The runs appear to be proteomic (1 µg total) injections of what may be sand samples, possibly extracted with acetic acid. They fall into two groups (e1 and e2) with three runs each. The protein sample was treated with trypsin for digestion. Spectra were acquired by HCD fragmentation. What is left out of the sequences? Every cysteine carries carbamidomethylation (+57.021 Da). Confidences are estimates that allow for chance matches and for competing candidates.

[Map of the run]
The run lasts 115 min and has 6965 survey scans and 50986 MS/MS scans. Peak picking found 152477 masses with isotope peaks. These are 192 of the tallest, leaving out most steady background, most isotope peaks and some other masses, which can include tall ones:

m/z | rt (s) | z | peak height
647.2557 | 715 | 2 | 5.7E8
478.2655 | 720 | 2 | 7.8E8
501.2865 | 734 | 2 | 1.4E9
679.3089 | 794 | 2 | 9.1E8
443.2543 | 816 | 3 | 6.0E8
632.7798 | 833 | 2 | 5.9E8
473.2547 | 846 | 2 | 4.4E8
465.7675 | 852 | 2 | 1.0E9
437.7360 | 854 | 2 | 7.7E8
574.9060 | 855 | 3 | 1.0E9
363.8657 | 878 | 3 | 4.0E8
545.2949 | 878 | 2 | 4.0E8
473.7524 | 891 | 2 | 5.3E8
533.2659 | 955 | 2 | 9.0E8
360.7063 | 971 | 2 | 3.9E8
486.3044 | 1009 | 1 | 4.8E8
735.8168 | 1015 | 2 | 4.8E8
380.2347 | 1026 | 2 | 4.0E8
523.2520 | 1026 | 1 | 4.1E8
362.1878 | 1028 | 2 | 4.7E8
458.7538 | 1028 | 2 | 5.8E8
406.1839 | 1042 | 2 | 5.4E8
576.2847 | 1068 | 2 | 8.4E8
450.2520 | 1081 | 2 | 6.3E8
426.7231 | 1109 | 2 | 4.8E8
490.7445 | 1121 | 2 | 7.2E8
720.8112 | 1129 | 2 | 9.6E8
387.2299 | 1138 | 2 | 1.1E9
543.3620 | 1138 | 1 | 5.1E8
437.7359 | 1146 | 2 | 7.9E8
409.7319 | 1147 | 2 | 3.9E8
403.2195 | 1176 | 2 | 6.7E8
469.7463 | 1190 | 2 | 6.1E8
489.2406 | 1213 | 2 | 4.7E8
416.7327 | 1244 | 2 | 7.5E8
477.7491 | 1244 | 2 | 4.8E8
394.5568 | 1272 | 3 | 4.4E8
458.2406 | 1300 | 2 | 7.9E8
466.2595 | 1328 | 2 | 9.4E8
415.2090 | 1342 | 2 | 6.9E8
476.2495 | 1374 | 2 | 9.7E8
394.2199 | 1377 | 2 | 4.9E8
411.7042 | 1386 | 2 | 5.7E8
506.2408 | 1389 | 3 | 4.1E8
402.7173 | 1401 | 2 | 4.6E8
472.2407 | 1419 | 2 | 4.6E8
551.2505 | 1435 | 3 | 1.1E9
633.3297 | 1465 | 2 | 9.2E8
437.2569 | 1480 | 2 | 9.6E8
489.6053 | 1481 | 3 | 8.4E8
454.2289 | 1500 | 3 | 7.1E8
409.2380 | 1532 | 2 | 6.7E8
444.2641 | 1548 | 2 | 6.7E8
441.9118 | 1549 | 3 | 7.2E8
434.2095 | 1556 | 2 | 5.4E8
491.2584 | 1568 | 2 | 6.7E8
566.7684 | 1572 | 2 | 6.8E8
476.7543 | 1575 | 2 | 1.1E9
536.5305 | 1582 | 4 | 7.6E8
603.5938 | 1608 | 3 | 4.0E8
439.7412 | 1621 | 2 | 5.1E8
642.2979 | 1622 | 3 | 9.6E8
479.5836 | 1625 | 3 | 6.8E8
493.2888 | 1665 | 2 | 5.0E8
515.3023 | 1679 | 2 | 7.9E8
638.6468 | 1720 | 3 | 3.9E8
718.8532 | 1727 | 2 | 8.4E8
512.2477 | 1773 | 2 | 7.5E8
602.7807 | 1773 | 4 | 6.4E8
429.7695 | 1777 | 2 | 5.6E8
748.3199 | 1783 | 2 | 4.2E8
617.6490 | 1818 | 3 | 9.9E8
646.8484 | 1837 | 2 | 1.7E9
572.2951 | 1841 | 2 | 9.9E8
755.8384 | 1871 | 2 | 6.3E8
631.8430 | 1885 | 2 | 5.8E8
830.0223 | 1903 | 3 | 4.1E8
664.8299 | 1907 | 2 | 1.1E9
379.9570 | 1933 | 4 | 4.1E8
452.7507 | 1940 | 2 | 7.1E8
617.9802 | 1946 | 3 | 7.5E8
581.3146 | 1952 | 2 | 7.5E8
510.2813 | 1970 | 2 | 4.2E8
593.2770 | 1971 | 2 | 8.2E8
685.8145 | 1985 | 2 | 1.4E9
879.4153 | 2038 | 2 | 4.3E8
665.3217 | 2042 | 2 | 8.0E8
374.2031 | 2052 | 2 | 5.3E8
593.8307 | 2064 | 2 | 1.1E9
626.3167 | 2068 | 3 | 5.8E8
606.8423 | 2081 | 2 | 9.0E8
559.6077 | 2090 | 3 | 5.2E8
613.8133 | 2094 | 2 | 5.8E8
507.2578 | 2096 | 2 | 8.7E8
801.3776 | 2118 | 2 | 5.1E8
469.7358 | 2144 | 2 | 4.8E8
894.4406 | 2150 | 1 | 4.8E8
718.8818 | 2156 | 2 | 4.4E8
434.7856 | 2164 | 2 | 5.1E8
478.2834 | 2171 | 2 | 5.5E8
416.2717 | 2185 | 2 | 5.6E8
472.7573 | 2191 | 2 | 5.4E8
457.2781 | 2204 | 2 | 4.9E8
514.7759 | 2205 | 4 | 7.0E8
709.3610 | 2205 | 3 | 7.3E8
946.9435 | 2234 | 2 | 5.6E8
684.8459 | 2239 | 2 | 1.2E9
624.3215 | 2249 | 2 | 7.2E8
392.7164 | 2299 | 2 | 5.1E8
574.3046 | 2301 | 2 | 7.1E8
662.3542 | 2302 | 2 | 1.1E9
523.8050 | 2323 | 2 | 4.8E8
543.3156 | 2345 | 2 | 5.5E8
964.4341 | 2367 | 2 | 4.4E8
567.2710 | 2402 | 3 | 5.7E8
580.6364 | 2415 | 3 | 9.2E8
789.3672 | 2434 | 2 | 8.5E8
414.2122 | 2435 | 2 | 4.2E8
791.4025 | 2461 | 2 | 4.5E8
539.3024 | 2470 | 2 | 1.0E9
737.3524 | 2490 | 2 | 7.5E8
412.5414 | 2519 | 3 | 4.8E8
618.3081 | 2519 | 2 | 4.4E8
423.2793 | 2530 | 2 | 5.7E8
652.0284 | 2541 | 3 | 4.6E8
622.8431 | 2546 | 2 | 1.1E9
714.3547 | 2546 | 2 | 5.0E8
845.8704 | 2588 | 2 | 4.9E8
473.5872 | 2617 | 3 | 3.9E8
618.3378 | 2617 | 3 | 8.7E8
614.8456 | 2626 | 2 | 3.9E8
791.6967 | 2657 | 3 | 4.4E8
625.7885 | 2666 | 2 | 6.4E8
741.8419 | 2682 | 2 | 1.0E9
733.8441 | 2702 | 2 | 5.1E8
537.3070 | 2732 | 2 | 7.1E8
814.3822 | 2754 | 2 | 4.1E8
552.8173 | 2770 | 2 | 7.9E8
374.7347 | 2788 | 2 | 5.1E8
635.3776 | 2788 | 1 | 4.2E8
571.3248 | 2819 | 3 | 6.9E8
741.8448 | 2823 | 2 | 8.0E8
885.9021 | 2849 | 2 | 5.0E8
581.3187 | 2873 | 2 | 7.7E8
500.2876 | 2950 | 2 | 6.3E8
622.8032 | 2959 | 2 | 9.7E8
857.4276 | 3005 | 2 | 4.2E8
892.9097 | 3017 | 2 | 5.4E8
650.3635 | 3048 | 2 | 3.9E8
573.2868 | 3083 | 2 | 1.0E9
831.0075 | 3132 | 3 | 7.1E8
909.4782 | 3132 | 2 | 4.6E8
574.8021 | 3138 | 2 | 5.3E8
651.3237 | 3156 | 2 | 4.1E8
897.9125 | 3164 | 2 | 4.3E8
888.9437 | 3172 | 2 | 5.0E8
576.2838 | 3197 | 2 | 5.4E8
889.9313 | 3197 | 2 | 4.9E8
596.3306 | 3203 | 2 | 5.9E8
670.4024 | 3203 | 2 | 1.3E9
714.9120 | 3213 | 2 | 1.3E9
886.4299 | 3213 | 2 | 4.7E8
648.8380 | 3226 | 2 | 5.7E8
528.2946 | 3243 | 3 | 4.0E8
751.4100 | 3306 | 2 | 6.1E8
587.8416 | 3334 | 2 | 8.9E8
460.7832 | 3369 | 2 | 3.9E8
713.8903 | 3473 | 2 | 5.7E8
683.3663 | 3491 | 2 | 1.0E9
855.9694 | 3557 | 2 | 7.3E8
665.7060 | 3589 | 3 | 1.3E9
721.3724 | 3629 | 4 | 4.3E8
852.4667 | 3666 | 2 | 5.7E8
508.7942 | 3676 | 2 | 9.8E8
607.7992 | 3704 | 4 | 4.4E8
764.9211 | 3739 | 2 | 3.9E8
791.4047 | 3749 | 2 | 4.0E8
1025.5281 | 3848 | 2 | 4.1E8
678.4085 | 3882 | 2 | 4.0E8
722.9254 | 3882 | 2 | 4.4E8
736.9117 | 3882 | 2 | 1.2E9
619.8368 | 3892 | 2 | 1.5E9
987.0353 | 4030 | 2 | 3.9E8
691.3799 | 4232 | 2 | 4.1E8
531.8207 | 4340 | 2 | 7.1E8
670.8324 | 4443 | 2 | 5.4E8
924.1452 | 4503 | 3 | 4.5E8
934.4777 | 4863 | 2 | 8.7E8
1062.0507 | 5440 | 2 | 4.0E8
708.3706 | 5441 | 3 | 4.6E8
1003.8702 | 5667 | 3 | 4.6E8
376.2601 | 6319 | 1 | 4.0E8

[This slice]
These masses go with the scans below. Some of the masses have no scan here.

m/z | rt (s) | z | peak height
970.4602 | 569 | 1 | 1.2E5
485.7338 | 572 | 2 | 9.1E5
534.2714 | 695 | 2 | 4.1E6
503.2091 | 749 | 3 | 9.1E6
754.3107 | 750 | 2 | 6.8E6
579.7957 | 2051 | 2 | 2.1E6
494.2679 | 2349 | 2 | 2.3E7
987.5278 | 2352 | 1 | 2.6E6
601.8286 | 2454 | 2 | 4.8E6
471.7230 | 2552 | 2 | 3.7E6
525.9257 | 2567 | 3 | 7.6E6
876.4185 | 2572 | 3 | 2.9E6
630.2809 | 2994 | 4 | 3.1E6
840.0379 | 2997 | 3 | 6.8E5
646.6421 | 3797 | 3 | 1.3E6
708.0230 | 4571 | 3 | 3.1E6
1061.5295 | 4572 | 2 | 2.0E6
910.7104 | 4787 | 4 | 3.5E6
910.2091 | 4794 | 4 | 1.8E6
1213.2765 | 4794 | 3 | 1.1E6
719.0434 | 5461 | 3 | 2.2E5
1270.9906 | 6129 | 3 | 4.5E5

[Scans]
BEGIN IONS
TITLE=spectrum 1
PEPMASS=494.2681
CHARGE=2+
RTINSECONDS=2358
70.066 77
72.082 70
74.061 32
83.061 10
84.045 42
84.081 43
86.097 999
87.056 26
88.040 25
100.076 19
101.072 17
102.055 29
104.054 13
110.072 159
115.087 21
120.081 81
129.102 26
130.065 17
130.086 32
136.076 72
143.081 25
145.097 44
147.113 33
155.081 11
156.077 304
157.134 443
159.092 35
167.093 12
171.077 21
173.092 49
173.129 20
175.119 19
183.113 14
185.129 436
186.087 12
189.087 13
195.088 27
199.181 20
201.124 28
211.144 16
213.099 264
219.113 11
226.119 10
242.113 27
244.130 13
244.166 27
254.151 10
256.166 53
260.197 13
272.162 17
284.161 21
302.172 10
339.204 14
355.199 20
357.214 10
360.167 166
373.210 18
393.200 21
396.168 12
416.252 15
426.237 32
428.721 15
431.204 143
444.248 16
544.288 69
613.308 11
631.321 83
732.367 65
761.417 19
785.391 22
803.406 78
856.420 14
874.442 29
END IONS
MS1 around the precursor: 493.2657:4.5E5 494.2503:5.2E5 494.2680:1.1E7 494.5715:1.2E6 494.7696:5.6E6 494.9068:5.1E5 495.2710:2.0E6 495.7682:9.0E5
Top candidate: LAATSLAFGH - 99%
Peak labels: y1 +H = 156.077; y2 +G = 213.099; y3 +F = 360.167; y4 +A = 431.204; y5 +L = 544.288; y6 +S = 631.321; y7 +T = 732.367; y8 +A = 803.406; y9 +A = 874.442; b2 +LA = 185.129; b3 +A = 256.166; b4 +T = 357.214; b5 +S = 444.248; y2-H2O = 195.088; y6-H2O = 613.308; y8-H2O = 785.391; y8-H2O 2+ = 393.200; y9-H2O 2+ = 428.721; b4-H2O = 339.204; b5-H2O = 426.237; a2 = 157.134; a5 = 416.252; int(AA-CO) = 115.087; int(AA) = 143.081; int(AT-CO) = 145.097; int(AT-H2O) = 155.081; int(TS-H2O) = 171.077; int(AT) = 173.092; int(SL-CO) = 173.129; int(SL-H2O) = 183.113; int(TS) = 189.087; int(SL) = 201.124; int(AF) = 219.113; int(AAT-H2O) = 226.119; int(AAT) = 244.130; int(SLA-H2O) = 254.151; int(SLA) = 272.162; int(TSL-H2O) = 284.161; int(TSL) = 302.172; int(ATSL) = 373.210; imm T = 74.061; imm L/I = 86.097; imm H = 110.072; imm F = 120.081

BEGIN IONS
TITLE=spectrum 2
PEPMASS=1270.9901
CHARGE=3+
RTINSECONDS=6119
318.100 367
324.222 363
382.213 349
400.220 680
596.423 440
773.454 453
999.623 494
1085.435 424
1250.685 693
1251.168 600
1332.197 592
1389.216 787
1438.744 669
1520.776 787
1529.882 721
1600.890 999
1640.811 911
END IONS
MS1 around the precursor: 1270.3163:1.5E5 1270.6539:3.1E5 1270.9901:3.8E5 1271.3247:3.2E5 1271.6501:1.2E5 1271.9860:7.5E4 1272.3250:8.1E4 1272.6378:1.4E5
Top candidate: AISQIQEYVDYYGGSGVQHIALNTSDIITAIEALR at M+2 - 60%
Peak labels: y7 = 773.454; y9 +II = 999.623; y15 = 1600.890; y26 2+ = 1389.216; y27 2+ +V = 1438.744; b4 = 400.220; b4-H2O = 382.213

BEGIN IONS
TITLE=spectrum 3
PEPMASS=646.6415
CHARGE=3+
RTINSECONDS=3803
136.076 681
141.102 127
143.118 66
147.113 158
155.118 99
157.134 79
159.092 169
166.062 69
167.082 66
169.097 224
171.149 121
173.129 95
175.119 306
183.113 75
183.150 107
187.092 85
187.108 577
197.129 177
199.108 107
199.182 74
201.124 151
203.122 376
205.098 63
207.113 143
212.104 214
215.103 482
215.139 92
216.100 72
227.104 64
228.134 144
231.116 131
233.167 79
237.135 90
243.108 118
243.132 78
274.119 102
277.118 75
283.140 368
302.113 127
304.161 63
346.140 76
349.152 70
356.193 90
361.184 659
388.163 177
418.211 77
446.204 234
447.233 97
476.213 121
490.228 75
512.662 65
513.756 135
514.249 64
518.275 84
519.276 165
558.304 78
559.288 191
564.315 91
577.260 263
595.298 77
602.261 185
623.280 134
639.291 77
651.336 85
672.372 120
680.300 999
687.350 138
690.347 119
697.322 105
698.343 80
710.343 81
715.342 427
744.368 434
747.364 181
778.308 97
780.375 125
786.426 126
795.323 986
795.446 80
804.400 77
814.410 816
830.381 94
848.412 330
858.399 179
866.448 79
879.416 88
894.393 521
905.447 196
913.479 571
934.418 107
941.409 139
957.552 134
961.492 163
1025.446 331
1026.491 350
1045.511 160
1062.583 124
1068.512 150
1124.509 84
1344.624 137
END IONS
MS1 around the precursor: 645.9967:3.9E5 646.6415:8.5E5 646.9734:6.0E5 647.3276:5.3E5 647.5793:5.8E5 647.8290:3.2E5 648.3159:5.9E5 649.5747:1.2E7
Top candidate: YSHVDLVVMVDGFDGER - 99%
Peak labels: y1 +R = 175.119; y2 +E = 304.161; y3 +G = 361.184; y4 +D = 476.213; y5 +F = 623.280; y6 +G = 680.300; y7 +D = 795.323; y8 +V = 894.393; y9 +M = 1025.446; y10 +V = 1124.509; b3 +YSH = 388.163; b5 +VD = 602.261; b6 +L = 715.342; b7 +V = 814.410; b8 +V = 913.479; y7-NH3 = 778.308; y16-NH3 2+ = 879.416; b6-H2O = 697.322; b9-H2O 2+ = 513.756; b14-H2O 2+ = 780.375; a6 = 687.350; int(VD-CO) = 187.108; int(VM-CO) = 203.122; int(GF) = 205.098; int(VD) = 215.103; int(VM) = 231.116; int(HV) = 237.135; imm Y = 136.076

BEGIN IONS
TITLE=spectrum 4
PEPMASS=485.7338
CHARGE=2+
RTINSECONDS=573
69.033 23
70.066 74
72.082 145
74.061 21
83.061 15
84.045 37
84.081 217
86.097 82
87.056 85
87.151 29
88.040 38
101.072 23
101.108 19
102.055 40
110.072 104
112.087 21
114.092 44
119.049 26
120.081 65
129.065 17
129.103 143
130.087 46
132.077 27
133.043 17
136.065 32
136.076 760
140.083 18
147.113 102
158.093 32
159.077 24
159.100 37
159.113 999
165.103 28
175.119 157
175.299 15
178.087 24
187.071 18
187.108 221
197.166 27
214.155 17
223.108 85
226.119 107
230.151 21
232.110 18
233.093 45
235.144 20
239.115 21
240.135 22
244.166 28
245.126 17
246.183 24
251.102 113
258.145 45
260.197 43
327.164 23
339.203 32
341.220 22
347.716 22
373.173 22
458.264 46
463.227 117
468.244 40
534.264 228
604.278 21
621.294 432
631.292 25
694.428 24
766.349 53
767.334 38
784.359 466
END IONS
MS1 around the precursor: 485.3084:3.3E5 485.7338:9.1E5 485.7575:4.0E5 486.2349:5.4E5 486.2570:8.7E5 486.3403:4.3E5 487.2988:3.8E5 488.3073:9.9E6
Top candidate: SVYSASNSR - 99%
Peak labels: y1 +R = 175.119; y4 +SNS = 463.227; y5 +A = 534.264; y6 +S = 621.294; y7 +Y = 784.359; b2 +SV = 187.108; y1-NH3 = 158.093; y2-NH3 = 245.126; y7-H2O = 766.349; y7-NH3 = 767.334; a2 = 159.113; int(SA) = 159.077; int(YS-CO) = 223.108; int(YS-H2O) = 233.093; int(YS) = 251.102; imm V = 72.082; imm N = 87.056; imm R-NH3 = 112.087; imm Y = 136.076

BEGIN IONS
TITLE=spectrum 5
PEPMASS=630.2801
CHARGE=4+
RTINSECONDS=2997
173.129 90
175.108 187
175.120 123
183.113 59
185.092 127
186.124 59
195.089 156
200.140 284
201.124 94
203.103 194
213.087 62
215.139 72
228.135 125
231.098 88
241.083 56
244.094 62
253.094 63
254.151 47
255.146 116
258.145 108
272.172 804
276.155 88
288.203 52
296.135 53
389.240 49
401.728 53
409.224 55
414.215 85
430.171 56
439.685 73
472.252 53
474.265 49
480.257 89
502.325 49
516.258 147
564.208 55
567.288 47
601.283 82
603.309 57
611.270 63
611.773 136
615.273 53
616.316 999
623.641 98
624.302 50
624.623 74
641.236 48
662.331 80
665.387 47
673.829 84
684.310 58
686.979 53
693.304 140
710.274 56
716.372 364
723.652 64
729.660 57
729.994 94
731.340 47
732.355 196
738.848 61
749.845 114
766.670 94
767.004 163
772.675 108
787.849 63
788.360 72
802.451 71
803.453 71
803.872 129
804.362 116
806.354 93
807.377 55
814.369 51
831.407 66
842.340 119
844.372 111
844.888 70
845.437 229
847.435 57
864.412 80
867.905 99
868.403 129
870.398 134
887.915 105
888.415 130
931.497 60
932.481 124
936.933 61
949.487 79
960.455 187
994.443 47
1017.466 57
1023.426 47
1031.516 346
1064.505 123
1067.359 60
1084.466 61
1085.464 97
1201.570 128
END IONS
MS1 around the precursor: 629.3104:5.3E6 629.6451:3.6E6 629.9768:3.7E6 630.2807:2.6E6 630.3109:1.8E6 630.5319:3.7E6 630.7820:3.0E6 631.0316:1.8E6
Top candidate: TTEEADHQMEDPFRDPFAEPR - 99%
Peak labels: y1 +R = 175.120; y2 +P = 272.172; y4 +AE = 472.252; y6 +PF = 716.372; y7 +D = 831.407; y10 2+ +PFR = 616.316; y11 2+ +D = 673.829; y13 2+ +ME = 803.872; y14 2+ +Q = 867.905; y15 3+ +H = 624.623; y18 3+ +EAD = 729.660; y19 3+ +E = 772.675; y20 3+ +T = 806.354; b2 +TT = 203.103; y2-NH3 = 255.146; y7-NH3 = 814.369; y18-NH3 2+ = 1085.464; b2-H2O = 185.092; a2 = 175.108; int(DPFR) = 516.258; y18 3+ isotope = 729.994; y14 2+ isotope = 868.403
Likely interfering peptide: HGTLASCDIEHYLLEK (3+), giving b2 = 195.089; y2 = 276.155; b3 = 296.135; y3 = 389.240; b4 = 409.224; b5 = 480.257; y4 = 502.325; b6 = 567.288; y5 = 665.387; y6 = 802.451; y7 = 931.497

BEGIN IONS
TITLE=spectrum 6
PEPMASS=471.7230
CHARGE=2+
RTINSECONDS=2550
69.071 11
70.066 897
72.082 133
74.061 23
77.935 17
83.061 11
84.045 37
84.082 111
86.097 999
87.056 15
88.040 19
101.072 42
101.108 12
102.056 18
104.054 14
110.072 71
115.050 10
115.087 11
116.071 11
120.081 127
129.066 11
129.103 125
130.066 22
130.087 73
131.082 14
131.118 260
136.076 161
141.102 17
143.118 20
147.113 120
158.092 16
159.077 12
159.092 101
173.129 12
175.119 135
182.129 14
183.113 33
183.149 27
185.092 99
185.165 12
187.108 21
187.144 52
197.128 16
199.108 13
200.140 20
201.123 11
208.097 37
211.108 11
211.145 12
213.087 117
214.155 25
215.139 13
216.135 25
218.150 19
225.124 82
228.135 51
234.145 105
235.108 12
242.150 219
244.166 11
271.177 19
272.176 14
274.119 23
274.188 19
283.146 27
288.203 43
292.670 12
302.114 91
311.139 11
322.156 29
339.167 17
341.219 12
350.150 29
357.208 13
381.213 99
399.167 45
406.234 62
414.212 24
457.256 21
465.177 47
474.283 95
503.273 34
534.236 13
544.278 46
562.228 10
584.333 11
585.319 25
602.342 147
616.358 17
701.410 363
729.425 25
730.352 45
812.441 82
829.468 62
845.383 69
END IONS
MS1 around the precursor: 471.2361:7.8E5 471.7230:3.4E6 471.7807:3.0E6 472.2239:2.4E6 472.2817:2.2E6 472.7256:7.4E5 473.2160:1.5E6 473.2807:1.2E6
Top candidate: PDWYFSK - 90%
Peak labels: y1 +K = 147.113; y2 +S = 234.145; y3 +F = 381.213; y4 +Y = 544.278; y5 +W = 730.352; y6 +D = 845.383; b2 +PD = 213.087; b3 +W = 399.167; b4 +Y = 562.228; y1-H2O = 129.103; y1-NH3 = 130.087; y2-H2O = 216.135; a2 = 185.092; a4 = 534.236; int(DWY) = 465.177; imm P = 70.066; imm K-NH3 = 84.082; imm D = 88.040; imm K = 101.108; imm F = 120.081; imm Y = 136.076; imm W = 159.092

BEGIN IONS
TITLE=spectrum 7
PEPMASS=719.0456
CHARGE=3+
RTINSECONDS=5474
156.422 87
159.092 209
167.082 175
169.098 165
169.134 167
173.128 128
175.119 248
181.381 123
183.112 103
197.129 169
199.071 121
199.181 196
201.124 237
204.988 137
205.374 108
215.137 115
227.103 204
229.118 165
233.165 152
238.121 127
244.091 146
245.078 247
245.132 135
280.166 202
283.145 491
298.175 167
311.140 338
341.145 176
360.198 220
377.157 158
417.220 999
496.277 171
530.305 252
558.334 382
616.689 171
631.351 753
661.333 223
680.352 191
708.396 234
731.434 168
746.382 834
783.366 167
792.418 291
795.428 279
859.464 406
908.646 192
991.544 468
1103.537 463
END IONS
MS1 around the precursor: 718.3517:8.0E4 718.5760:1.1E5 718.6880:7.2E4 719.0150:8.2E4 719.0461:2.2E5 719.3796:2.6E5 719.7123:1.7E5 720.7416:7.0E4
Top candidate: FYAPSIIFIDEIDTLGGQR - 99%
Peak labels: y1 +R = 175.119; y3 +GQ = 360.198; y4 +G = 417.220; y5 +L = 530.305; y6 +T = 631.351; y7 +D = 746.382; y8 +I = 859.464; y10 +DE = 1103.537; y14 2+ = 795.428; b2 +FY = 311.140; b7 = 792.418; b6-H2O = 661.333; a2 = 283.145; int(AP) = 169.098; int(SI-CO) = 173.128; int(SI-H2O) = 183.112; int(TL-H2O) = 197.129; int(SI) = 201.124; int(TL) = 215.137; int(ID) = 229.118; int(DE) = 245.078; int(PSI-H2O) = 280.166; int(PSI) = 298.175

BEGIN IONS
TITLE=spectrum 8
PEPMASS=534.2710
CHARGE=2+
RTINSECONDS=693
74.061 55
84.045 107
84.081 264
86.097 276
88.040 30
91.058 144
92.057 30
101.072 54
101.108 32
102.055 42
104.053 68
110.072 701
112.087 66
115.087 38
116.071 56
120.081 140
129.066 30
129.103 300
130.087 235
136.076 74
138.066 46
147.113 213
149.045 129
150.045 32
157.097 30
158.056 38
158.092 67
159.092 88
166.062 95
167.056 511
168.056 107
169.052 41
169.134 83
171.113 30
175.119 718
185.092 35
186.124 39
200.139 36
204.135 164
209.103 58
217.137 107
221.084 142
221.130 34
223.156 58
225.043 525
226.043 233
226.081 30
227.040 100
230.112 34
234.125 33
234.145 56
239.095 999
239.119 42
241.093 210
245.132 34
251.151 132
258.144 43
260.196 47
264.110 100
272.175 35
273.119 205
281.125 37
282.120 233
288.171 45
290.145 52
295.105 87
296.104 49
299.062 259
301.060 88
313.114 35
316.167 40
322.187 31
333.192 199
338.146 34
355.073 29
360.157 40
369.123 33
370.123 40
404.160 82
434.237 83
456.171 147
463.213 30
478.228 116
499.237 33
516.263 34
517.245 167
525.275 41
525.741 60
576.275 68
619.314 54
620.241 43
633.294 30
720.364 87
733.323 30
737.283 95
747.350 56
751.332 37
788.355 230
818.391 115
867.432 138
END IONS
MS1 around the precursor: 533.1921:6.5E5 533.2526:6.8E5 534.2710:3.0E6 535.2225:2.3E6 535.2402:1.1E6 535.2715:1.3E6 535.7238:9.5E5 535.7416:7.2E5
Top candidate: none found

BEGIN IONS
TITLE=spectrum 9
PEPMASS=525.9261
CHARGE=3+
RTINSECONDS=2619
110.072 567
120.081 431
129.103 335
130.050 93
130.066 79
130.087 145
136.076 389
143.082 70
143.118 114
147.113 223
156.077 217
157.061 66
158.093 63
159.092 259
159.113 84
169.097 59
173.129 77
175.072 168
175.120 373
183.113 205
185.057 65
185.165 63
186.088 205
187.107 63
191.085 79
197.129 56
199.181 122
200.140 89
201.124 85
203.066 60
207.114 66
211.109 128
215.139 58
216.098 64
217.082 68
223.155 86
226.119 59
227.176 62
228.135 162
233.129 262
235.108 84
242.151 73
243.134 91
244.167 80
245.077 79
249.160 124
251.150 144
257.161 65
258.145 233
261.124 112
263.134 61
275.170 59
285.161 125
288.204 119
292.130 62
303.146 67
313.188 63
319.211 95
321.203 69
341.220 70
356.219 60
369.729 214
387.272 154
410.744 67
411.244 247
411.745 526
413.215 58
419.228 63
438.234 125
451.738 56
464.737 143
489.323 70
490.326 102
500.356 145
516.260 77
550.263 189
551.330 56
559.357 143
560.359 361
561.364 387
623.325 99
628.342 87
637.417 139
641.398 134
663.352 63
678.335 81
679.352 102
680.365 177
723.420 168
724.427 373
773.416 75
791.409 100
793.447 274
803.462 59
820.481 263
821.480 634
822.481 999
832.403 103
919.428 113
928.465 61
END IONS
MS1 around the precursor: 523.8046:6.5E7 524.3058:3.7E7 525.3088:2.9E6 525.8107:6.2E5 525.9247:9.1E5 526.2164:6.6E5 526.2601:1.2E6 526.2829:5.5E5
Top candidate: DSQGFIHLQMGTNK - 99%
Peak labels: y1 +K = 147.113; y4 +GTN = 419.228; y5 +M = 550.263; y7 +LQ = 791.409; y8 +H = 928.465; y8 2+ = 464.737; y11 2+ +GFI = 623.325; b2 +DS = 203.066; y1-H2O = 129.103; y1-NH3 = 130.087; b2-H2O = 185.057; a2 = 175.072; imm H = 110.072; imm F = 120.081

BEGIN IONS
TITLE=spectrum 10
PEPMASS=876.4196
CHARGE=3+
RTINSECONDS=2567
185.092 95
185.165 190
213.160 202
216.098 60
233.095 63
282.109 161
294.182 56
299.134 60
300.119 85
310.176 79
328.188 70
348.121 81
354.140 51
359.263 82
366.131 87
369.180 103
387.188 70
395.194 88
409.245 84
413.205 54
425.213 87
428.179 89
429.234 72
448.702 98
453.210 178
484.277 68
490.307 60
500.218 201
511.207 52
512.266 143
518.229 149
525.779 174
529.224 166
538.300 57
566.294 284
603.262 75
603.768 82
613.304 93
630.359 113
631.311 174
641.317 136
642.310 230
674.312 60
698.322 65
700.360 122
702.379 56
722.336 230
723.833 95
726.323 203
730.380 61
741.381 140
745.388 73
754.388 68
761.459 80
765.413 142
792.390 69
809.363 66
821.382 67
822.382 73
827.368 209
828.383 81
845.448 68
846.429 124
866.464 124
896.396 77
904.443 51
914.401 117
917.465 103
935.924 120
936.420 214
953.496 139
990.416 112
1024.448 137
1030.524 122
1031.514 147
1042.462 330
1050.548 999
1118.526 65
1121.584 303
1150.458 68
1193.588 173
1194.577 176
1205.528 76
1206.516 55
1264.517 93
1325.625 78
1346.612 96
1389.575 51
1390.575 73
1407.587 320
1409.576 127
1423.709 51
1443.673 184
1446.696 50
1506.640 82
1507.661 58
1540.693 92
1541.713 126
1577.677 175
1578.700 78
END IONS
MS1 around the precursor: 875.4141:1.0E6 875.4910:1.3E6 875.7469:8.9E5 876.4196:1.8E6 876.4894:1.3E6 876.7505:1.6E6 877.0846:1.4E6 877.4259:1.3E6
Top candidate: HTDVICTSQYSDVAPSTGGEIVYK - 99%
Peak labels: y2 +YK = 310.176; y3 +V = 409.245; y7 = 765.413; y8 +T = 866.464; y9 +S = 953.496; y10 +P = 1050.548; y10 2+ = 525.779; y11 +A = 1121.584; b3 +HTD = 354.140; b4 +V = 453.210; b5 +I = 566.294; b6 +C = 726.323; b7 +T = 827.368; b8 +S = 914.401; b9 +Q = 1042.462; b10 +Y = 1205.528; b10 2+ = 603.262; b12 +SD = 1407.587; b13 +V = 1506.640; b14 +A = 1577.677; b7-H2O = 809.363; b8-H2O = 896.396; b8-H2O 2+ = 448.702; b9-H2O = 1024.448; b12-H2O = 1389.575; b12-NH3 = 1390.575; a4 = 425.213; a5 = 538.300; int(TGG) = 216.098; int(YSD-H2O) = 348.121; int(YSD) = 366.131; int(PSTGGE) = 529.224; b10 2+ isotope = 603.768
Likely interfering peptide: IVDTMYNATNNELVR (2+), giving b2 = 213.160; b3 = 328.188; b4 = 429.234; y5 = 630.359; y7 = 845.448; y9 = 1030.524; y10 = 1193.588

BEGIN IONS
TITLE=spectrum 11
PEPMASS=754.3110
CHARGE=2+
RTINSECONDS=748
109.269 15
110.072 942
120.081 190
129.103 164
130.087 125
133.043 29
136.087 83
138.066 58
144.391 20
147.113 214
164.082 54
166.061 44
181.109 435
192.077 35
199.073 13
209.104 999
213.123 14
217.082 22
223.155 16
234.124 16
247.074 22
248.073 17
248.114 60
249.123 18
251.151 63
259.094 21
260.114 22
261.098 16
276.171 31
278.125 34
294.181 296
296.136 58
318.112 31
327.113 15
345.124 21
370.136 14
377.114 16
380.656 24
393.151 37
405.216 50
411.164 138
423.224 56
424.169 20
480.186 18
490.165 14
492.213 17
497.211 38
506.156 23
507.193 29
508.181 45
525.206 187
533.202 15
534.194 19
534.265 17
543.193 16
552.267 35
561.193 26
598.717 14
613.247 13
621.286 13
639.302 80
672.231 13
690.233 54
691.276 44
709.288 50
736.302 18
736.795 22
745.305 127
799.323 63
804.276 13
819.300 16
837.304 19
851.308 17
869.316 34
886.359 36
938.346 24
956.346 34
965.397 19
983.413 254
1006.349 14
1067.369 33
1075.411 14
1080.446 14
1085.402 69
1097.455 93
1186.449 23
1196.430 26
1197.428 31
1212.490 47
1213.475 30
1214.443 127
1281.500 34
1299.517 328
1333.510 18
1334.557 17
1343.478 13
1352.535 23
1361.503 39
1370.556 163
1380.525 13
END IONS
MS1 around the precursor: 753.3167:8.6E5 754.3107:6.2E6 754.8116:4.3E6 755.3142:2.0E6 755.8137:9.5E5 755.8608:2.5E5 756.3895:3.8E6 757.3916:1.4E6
Top candidate: HASDNPSCSEEFK - 99%
Peak labels: y1 +K = 147.113; y2 +F = 294.181; y3 +E = 423.224; y4 +E = 552.267; y5 +S = 639.302; y6 +C = 799.323; y7 +S = 886.359; y8 +P = 983.413; y8 2+ = 492.213; y9 +N = 1097.455; y10 +D = 1212.490; y11 +S = 1299.517; y12 +A = 1370.556; b2 +HA = 209.104; b3 +S = 296.136; b4 +D = 411.164; b5 +N = 525.206; b7 +PS = 709.288; b8 +C = 869.316; b9 +S = 956.346; b10 +E = 1085.402; b10 2+ = 543.193; b11 +E = 1214.443; b12 +F = 1361.503; y1-H2O = 129.103; y1-NH3 = 130.087; y2-H2O = 276.171; y3-H2O = 405.216; y4-H2O = 534.265; y5-H2O = 621.286; y8-H2O = 965.397; y9-NH3 = 1080.446; y11-H2O = 1281.500; y12-H2O = 1352.535; b3-H2O = 278.125; b4-H2O = 393.151; b5-H2O = 507.193; b5-NH3 = 508.181; b7-H2O = 691.276; b8-H2O = 851.308; b9-H2O = 938.346; b10-H2O = 1067.369; b10-H2O 2+ = 534.194; b11-H2O = 1196.430; b11-NH3 = 1197.428; b11-H2O 2+ = 598.717; b12-H2O = 1343.478; a2 = 181.109; a5 = 497.211; a11 = 1186.449; a12 = 1333.510; p-H2O 2+ = 745.305; int(SE-H2O) = 199.073; int(SE) = 217.082; int(SC) = 248.073; int(EE) = 259.094; int(PSC-H2O) = 327.113; int(PSC) = 345.124; int(CSE) = 377.114; int(CSEE) = 506.156; imm H = 110.072; imm F = 120.081; imm C(cam) = 133.043

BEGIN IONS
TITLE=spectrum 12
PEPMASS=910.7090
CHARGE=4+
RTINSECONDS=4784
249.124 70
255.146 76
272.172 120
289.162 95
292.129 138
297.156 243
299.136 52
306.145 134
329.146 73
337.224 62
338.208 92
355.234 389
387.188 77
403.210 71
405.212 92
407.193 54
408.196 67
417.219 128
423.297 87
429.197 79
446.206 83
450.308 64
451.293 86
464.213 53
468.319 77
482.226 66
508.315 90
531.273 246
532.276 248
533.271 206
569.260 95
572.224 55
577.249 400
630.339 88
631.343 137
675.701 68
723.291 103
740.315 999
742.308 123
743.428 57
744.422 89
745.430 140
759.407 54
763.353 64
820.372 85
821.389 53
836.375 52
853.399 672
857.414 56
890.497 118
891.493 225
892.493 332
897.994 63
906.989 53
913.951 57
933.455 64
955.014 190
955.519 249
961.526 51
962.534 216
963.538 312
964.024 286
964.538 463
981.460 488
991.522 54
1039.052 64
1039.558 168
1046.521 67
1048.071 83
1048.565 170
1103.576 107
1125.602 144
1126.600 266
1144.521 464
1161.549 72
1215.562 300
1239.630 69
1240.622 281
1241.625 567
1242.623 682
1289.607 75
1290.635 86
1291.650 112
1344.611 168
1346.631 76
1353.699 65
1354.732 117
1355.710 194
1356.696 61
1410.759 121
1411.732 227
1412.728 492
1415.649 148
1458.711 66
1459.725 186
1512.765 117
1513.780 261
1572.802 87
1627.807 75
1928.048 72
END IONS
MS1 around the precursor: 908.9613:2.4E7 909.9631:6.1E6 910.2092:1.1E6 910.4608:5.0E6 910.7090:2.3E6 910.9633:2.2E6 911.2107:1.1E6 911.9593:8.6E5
Top candidate: QLLIGIQDLLNHPNIEDPAQAEAYQIYCQNR at M+2 - 70% or QLLIGIQDLLNHPN[Deamidated]IEDPAQAEAYQIYCQNR at M+1 - 5% or QLLIGIQDLLN[Deamidated]HPNIEDPAQAEAYQIYCQNR at M+1 - 5%
The extra dalton could be deamidation or an isotope peak.
Peak labels (first sequence): y2 +NR = 289.162; y3 +Q = 417.219; y4 +C = 577.249; y5 +Y = 740.315; y6 +I = 853.399; y7 +Q = 981.460; y8 +Y = 1144.521; y9 +A = 1215.562; y10 +E = 1344.611; y11 +A = 1415.649; b3 +QLL = 355.234; b4 +I = 468.319; b17 2+ = 964.024; b19 2+ +PA = 1048.071; y5-NH3 = 723.291; y6-NH3 = 836.375; y12-H2O 2+ = 763.353; b3-H2O = 337.224; b3-NH3 = 338.208; b4-H2O = 450.308; b4-NH3 = 451.293; b5-NH3 = 508.315; b16-NH3 2+ = 897.994; b17-H2O 2+ = 955.014; b19-H2O 2+ = 1039.052; b19-NH3 2+ = 1039.558; b20-NH3 2+ = 1103.576; int(PAQ) = 297.156; int(QAE) = 329.146; int(YQI) = 405.212; int(PNIED) = 569.260; b17-H2O 2+ isotope = 955.519; b19 2+ isotope = 1048.565

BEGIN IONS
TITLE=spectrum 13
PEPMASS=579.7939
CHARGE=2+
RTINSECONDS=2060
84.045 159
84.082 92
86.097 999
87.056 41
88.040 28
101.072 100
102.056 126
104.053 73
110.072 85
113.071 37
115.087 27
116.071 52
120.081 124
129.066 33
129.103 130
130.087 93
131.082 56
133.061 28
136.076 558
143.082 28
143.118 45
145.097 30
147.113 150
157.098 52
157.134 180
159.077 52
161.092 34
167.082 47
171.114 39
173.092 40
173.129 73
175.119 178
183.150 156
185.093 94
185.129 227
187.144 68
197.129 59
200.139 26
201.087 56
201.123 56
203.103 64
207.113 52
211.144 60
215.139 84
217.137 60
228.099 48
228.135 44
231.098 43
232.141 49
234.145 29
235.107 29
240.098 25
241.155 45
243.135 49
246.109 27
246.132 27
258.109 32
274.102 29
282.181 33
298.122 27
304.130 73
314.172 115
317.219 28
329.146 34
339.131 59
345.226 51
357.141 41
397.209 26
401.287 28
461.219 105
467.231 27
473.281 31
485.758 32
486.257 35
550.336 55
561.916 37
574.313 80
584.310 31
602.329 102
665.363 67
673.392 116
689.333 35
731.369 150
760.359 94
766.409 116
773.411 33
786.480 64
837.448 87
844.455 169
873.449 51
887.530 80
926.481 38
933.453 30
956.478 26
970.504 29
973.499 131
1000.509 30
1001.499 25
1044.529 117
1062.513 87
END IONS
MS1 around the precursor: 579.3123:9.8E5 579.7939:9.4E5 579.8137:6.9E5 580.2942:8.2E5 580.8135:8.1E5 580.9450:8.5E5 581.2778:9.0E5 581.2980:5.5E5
Top candidate: GTYATDVYLR - 99%
Peak labels: y1 +R = 175.119; y4 +VYL = 550.336; y5 +D = 665.363; y6 +T = 766.409; y7 +A = 837.448; y8 +Y = 1000.509; b2 +GT = 159.077; b3-H2O = 304.130; a2 = 131.082; imm L/I = 86.097; imm D = 88.040; imm Y = 136.076

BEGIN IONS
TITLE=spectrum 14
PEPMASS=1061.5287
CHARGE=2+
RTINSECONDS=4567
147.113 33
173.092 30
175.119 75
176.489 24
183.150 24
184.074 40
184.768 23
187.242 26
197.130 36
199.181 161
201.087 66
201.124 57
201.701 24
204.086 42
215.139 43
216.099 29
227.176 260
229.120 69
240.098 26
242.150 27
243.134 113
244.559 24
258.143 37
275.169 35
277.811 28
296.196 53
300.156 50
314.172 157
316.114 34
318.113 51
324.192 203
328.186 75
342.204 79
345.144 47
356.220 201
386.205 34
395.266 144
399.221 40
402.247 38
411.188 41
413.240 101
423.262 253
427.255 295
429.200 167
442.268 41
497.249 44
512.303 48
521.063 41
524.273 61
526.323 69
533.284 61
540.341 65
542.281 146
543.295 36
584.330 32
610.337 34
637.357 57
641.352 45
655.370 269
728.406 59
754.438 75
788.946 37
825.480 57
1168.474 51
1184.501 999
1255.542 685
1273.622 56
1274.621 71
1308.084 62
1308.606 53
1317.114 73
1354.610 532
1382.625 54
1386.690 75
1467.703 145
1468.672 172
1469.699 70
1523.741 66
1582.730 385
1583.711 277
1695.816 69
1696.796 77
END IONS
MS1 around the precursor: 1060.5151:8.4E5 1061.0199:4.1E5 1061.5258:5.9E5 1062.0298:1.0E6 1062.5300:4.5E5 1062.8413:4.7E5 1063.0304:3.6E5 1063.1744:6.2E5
Top candidate: LLEAIDIVAPCACYMLNR - 99%
Peak labels: y1 +R = 175.119; y3 +LN = 402.247; y4 +M = 533.284; y9 = 1184.501; y10 +A = 1255.542; y11 +V = 1354.610; y12 +I = 1467.703; y13 +D = 1582.730; y14 +I = 1695.816; b2 +LL = 227.176; b3 +E = 356.220; b4 +A = 427.255; b5 +I = 540.341; b6 +D = 655.370; b6-H2O = 637.357; a2 = 199.181; int(EA-CO) = 173.092; int(EA) = 201.087; int(ID-CO) = 201.124; int(LE-CO) = 215.139; int(ID) = 229.120; int(LE) = 243.134; int(AID) = 300.156; int(LEA) = 314.172; int(DIV) = 328.186; int(IDI) = 342.204; int(AIDI) = 413.240; int(EAID) = 429.200

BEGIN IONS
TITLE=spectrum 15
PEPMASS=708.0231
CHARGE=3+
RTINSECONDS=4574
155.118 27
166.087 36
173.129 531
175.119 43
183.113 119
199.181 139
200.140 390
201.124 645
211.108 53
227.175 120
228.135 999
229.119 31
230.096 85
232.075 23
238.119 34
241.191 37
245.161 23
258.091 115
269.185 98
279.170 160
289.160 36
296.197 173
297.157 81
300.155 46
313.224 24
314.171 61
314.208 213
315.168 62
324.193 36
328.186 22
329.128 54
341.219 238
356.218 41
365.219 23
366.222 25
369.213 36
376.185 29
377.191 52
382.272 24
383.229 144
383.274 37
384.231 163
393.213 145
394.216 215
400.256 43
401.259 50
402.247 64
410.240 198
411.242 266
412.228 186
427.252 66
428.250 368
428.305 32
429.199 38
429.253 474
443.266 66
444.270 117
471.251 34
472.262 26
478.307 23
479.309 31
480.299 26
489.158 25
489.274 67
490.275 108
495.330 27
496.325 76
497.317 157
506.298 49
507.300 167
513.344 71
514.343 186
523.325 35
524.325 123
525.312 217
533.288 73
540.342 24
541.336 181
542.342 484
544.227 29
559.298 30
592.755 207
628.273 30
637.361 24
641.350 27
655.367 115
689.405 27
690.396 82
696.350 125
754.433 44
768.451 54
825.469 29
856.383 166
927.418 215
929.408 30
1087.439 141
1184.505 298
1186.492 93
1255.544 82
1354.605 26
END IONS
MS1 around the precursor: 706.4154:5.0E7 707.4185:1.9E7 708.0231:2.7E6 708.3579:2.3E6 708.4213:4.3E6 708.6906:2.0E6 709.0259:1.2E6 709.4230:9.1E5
The same neutral mass as scan 14, at another charge and at about the same time. Recurring here: scan 14's b5, b6, y1, y3, y4, y9, y10 and y11.
Top candidate: LLEAIDIVAPCACYMLNR - 99%
Peak labels: y1 +R = 175.119; y2 +N = 289.160; y3 +L = 402.247; y4 +M = 533.288; y5 +Y = 696.350; y6 +C = 856.383; y7 +A = 927.418; y8 +C = 1087.439; y8 2+ = 544.227; y9 +P = 1184.505; y9 2+ = 592.755; y10 +A = 1255.544; y10 2+ = 628.273; y11 +V = 1354.605; b2 +LL = 227.175; b3 +E = 356.218; b4 +A = 427.252; b5 +I = 540.342; b6 +D = 655.367; b7 +I = 768.451; b6-H2O = 637.361; a2 = 199.181

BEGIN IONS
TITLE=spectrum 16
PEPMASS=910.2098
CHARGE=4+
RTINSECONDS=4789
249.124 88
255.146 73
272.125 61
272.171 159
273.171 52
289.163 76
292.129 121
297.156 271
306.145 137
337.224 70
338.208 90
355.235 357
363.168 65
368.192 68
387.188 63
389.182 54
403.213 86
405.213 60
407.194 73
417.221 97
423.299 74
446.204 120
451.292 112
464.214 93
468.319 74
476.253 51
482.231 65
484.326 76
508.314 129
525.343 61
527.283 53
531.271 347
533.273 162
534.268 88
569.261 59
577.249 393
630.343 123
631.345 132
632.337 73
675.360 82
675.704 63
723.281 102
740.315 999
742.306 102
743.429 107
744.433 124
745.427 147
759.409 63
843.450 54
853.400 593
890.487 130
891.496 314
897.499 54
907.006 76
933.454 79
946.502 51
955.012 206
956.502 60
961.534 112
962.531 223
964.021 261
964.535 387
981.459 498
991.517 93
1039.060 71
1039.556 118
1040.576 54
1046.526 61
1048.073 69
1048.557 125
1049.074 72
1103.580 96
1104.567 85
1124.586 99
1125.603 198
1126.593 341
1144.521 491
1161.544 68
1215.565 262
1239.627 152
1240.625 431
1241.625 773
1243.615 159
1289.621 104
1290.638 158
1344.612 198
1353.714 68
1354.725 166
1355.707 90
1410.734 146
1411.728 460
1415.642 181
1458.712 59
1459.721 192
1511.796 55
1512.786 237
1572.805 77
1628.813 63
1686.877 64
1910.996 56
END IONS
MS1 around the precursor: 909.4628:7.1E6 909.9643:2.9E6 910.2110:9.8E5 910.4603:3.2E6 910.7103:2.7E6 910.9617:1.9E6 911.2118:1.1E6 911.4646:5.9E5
Top candidate: QLLIGIQDLLNHPNIEDPAQAEAYQIYCQNR - 99%
Peak labels: y2 +NR = 289.163; y3 +Q = 417.221; y4 +C = 577.249; y5 +Y = 740.315; y6 +I = 853.400; y7 +Q = 981.459; y8 +Y = 1144.521; y9 +A = 1215.565; y10 +E = 1344.612; y11 +A = 1415.642; b3 +QLL = 355.235; b4 +I = 468.319; b5 +G = 525.343; b17 2+ = 964.021; b19 2+ +PA = 1048.073; y5-NH3 = 723.281; b3-H2O = 337.224; b3-NH3 = 338.208; b4-NH3 = 451.292; b5-NH3 = 508.314; b16-H2O 2+ = 897.499; b17-H2O 2+ = 955.012; b19-H2O 2+ = 1039.060; b19-NH3 2+ = 1039.556; b20-NH3 2+ = 1103.580; int(AEA) = 272.125; int(PAQ) = 297.156; int(AYQ) = 363.168; int(PAQA) = 368.192; int(YQI) = 405.213; int(AYQI) = 476.253; int(PNIED) = 569.261

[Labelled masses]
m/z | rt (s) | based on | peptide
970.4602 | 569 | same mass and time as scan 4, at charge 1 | SVYSASNSR
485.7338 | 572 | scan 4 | SVYSASNSR
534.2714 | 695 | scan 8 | unknown
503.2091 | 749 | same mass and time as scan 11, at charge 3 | HASDNPSCSEEFK
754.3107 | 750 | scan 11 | HASDNPSCSEEFK
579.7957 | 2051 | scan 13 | GTYATDVYLR
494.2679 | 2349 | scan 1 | LAATSLAFGH
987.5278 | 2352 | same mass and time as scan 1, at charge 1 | LAATSLAFGH
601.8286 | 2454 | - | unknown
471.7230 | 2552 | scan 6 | PDWYFSK
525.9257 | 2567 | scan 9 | DSQGFIHLQMGTNK
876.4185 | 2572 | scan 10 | HTDVICTSQYSDVAPSTGGEIVYK
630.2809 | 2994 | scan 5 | TTEEADHQMEDPFRDPFAEPR
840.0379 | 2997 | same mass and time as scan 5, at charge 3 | TTEEADHQMEDPFRDPFAEPR
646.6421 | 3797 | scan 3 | YSHVDLVVMVDGFDGER
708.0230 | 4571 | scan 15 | LLEAIDIVAPCACYMLNR
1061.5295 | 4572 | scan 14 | LLEAIDIVAPCACYMLNR
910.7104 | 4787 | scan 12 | QLLIGIQDLLNHPNIEDPAQAEAYQIYCQNR at M+2 (uncertain)
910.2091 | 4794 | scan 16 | QLLIGIQDLLNHPNIEDPAQAEAYQIYCQNR
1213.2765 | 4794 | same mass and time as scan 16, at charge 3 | QLLIGIQDLLNHPNIEDPAQAEAYQIYCQNR
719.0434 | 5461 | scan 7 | FYAPSIIFIDEIDTLGGQR
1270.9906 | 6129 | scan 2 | AISQIQEYVDYYGGSGVQHIALNTSDIITAIEALR at M+2 (uncertain)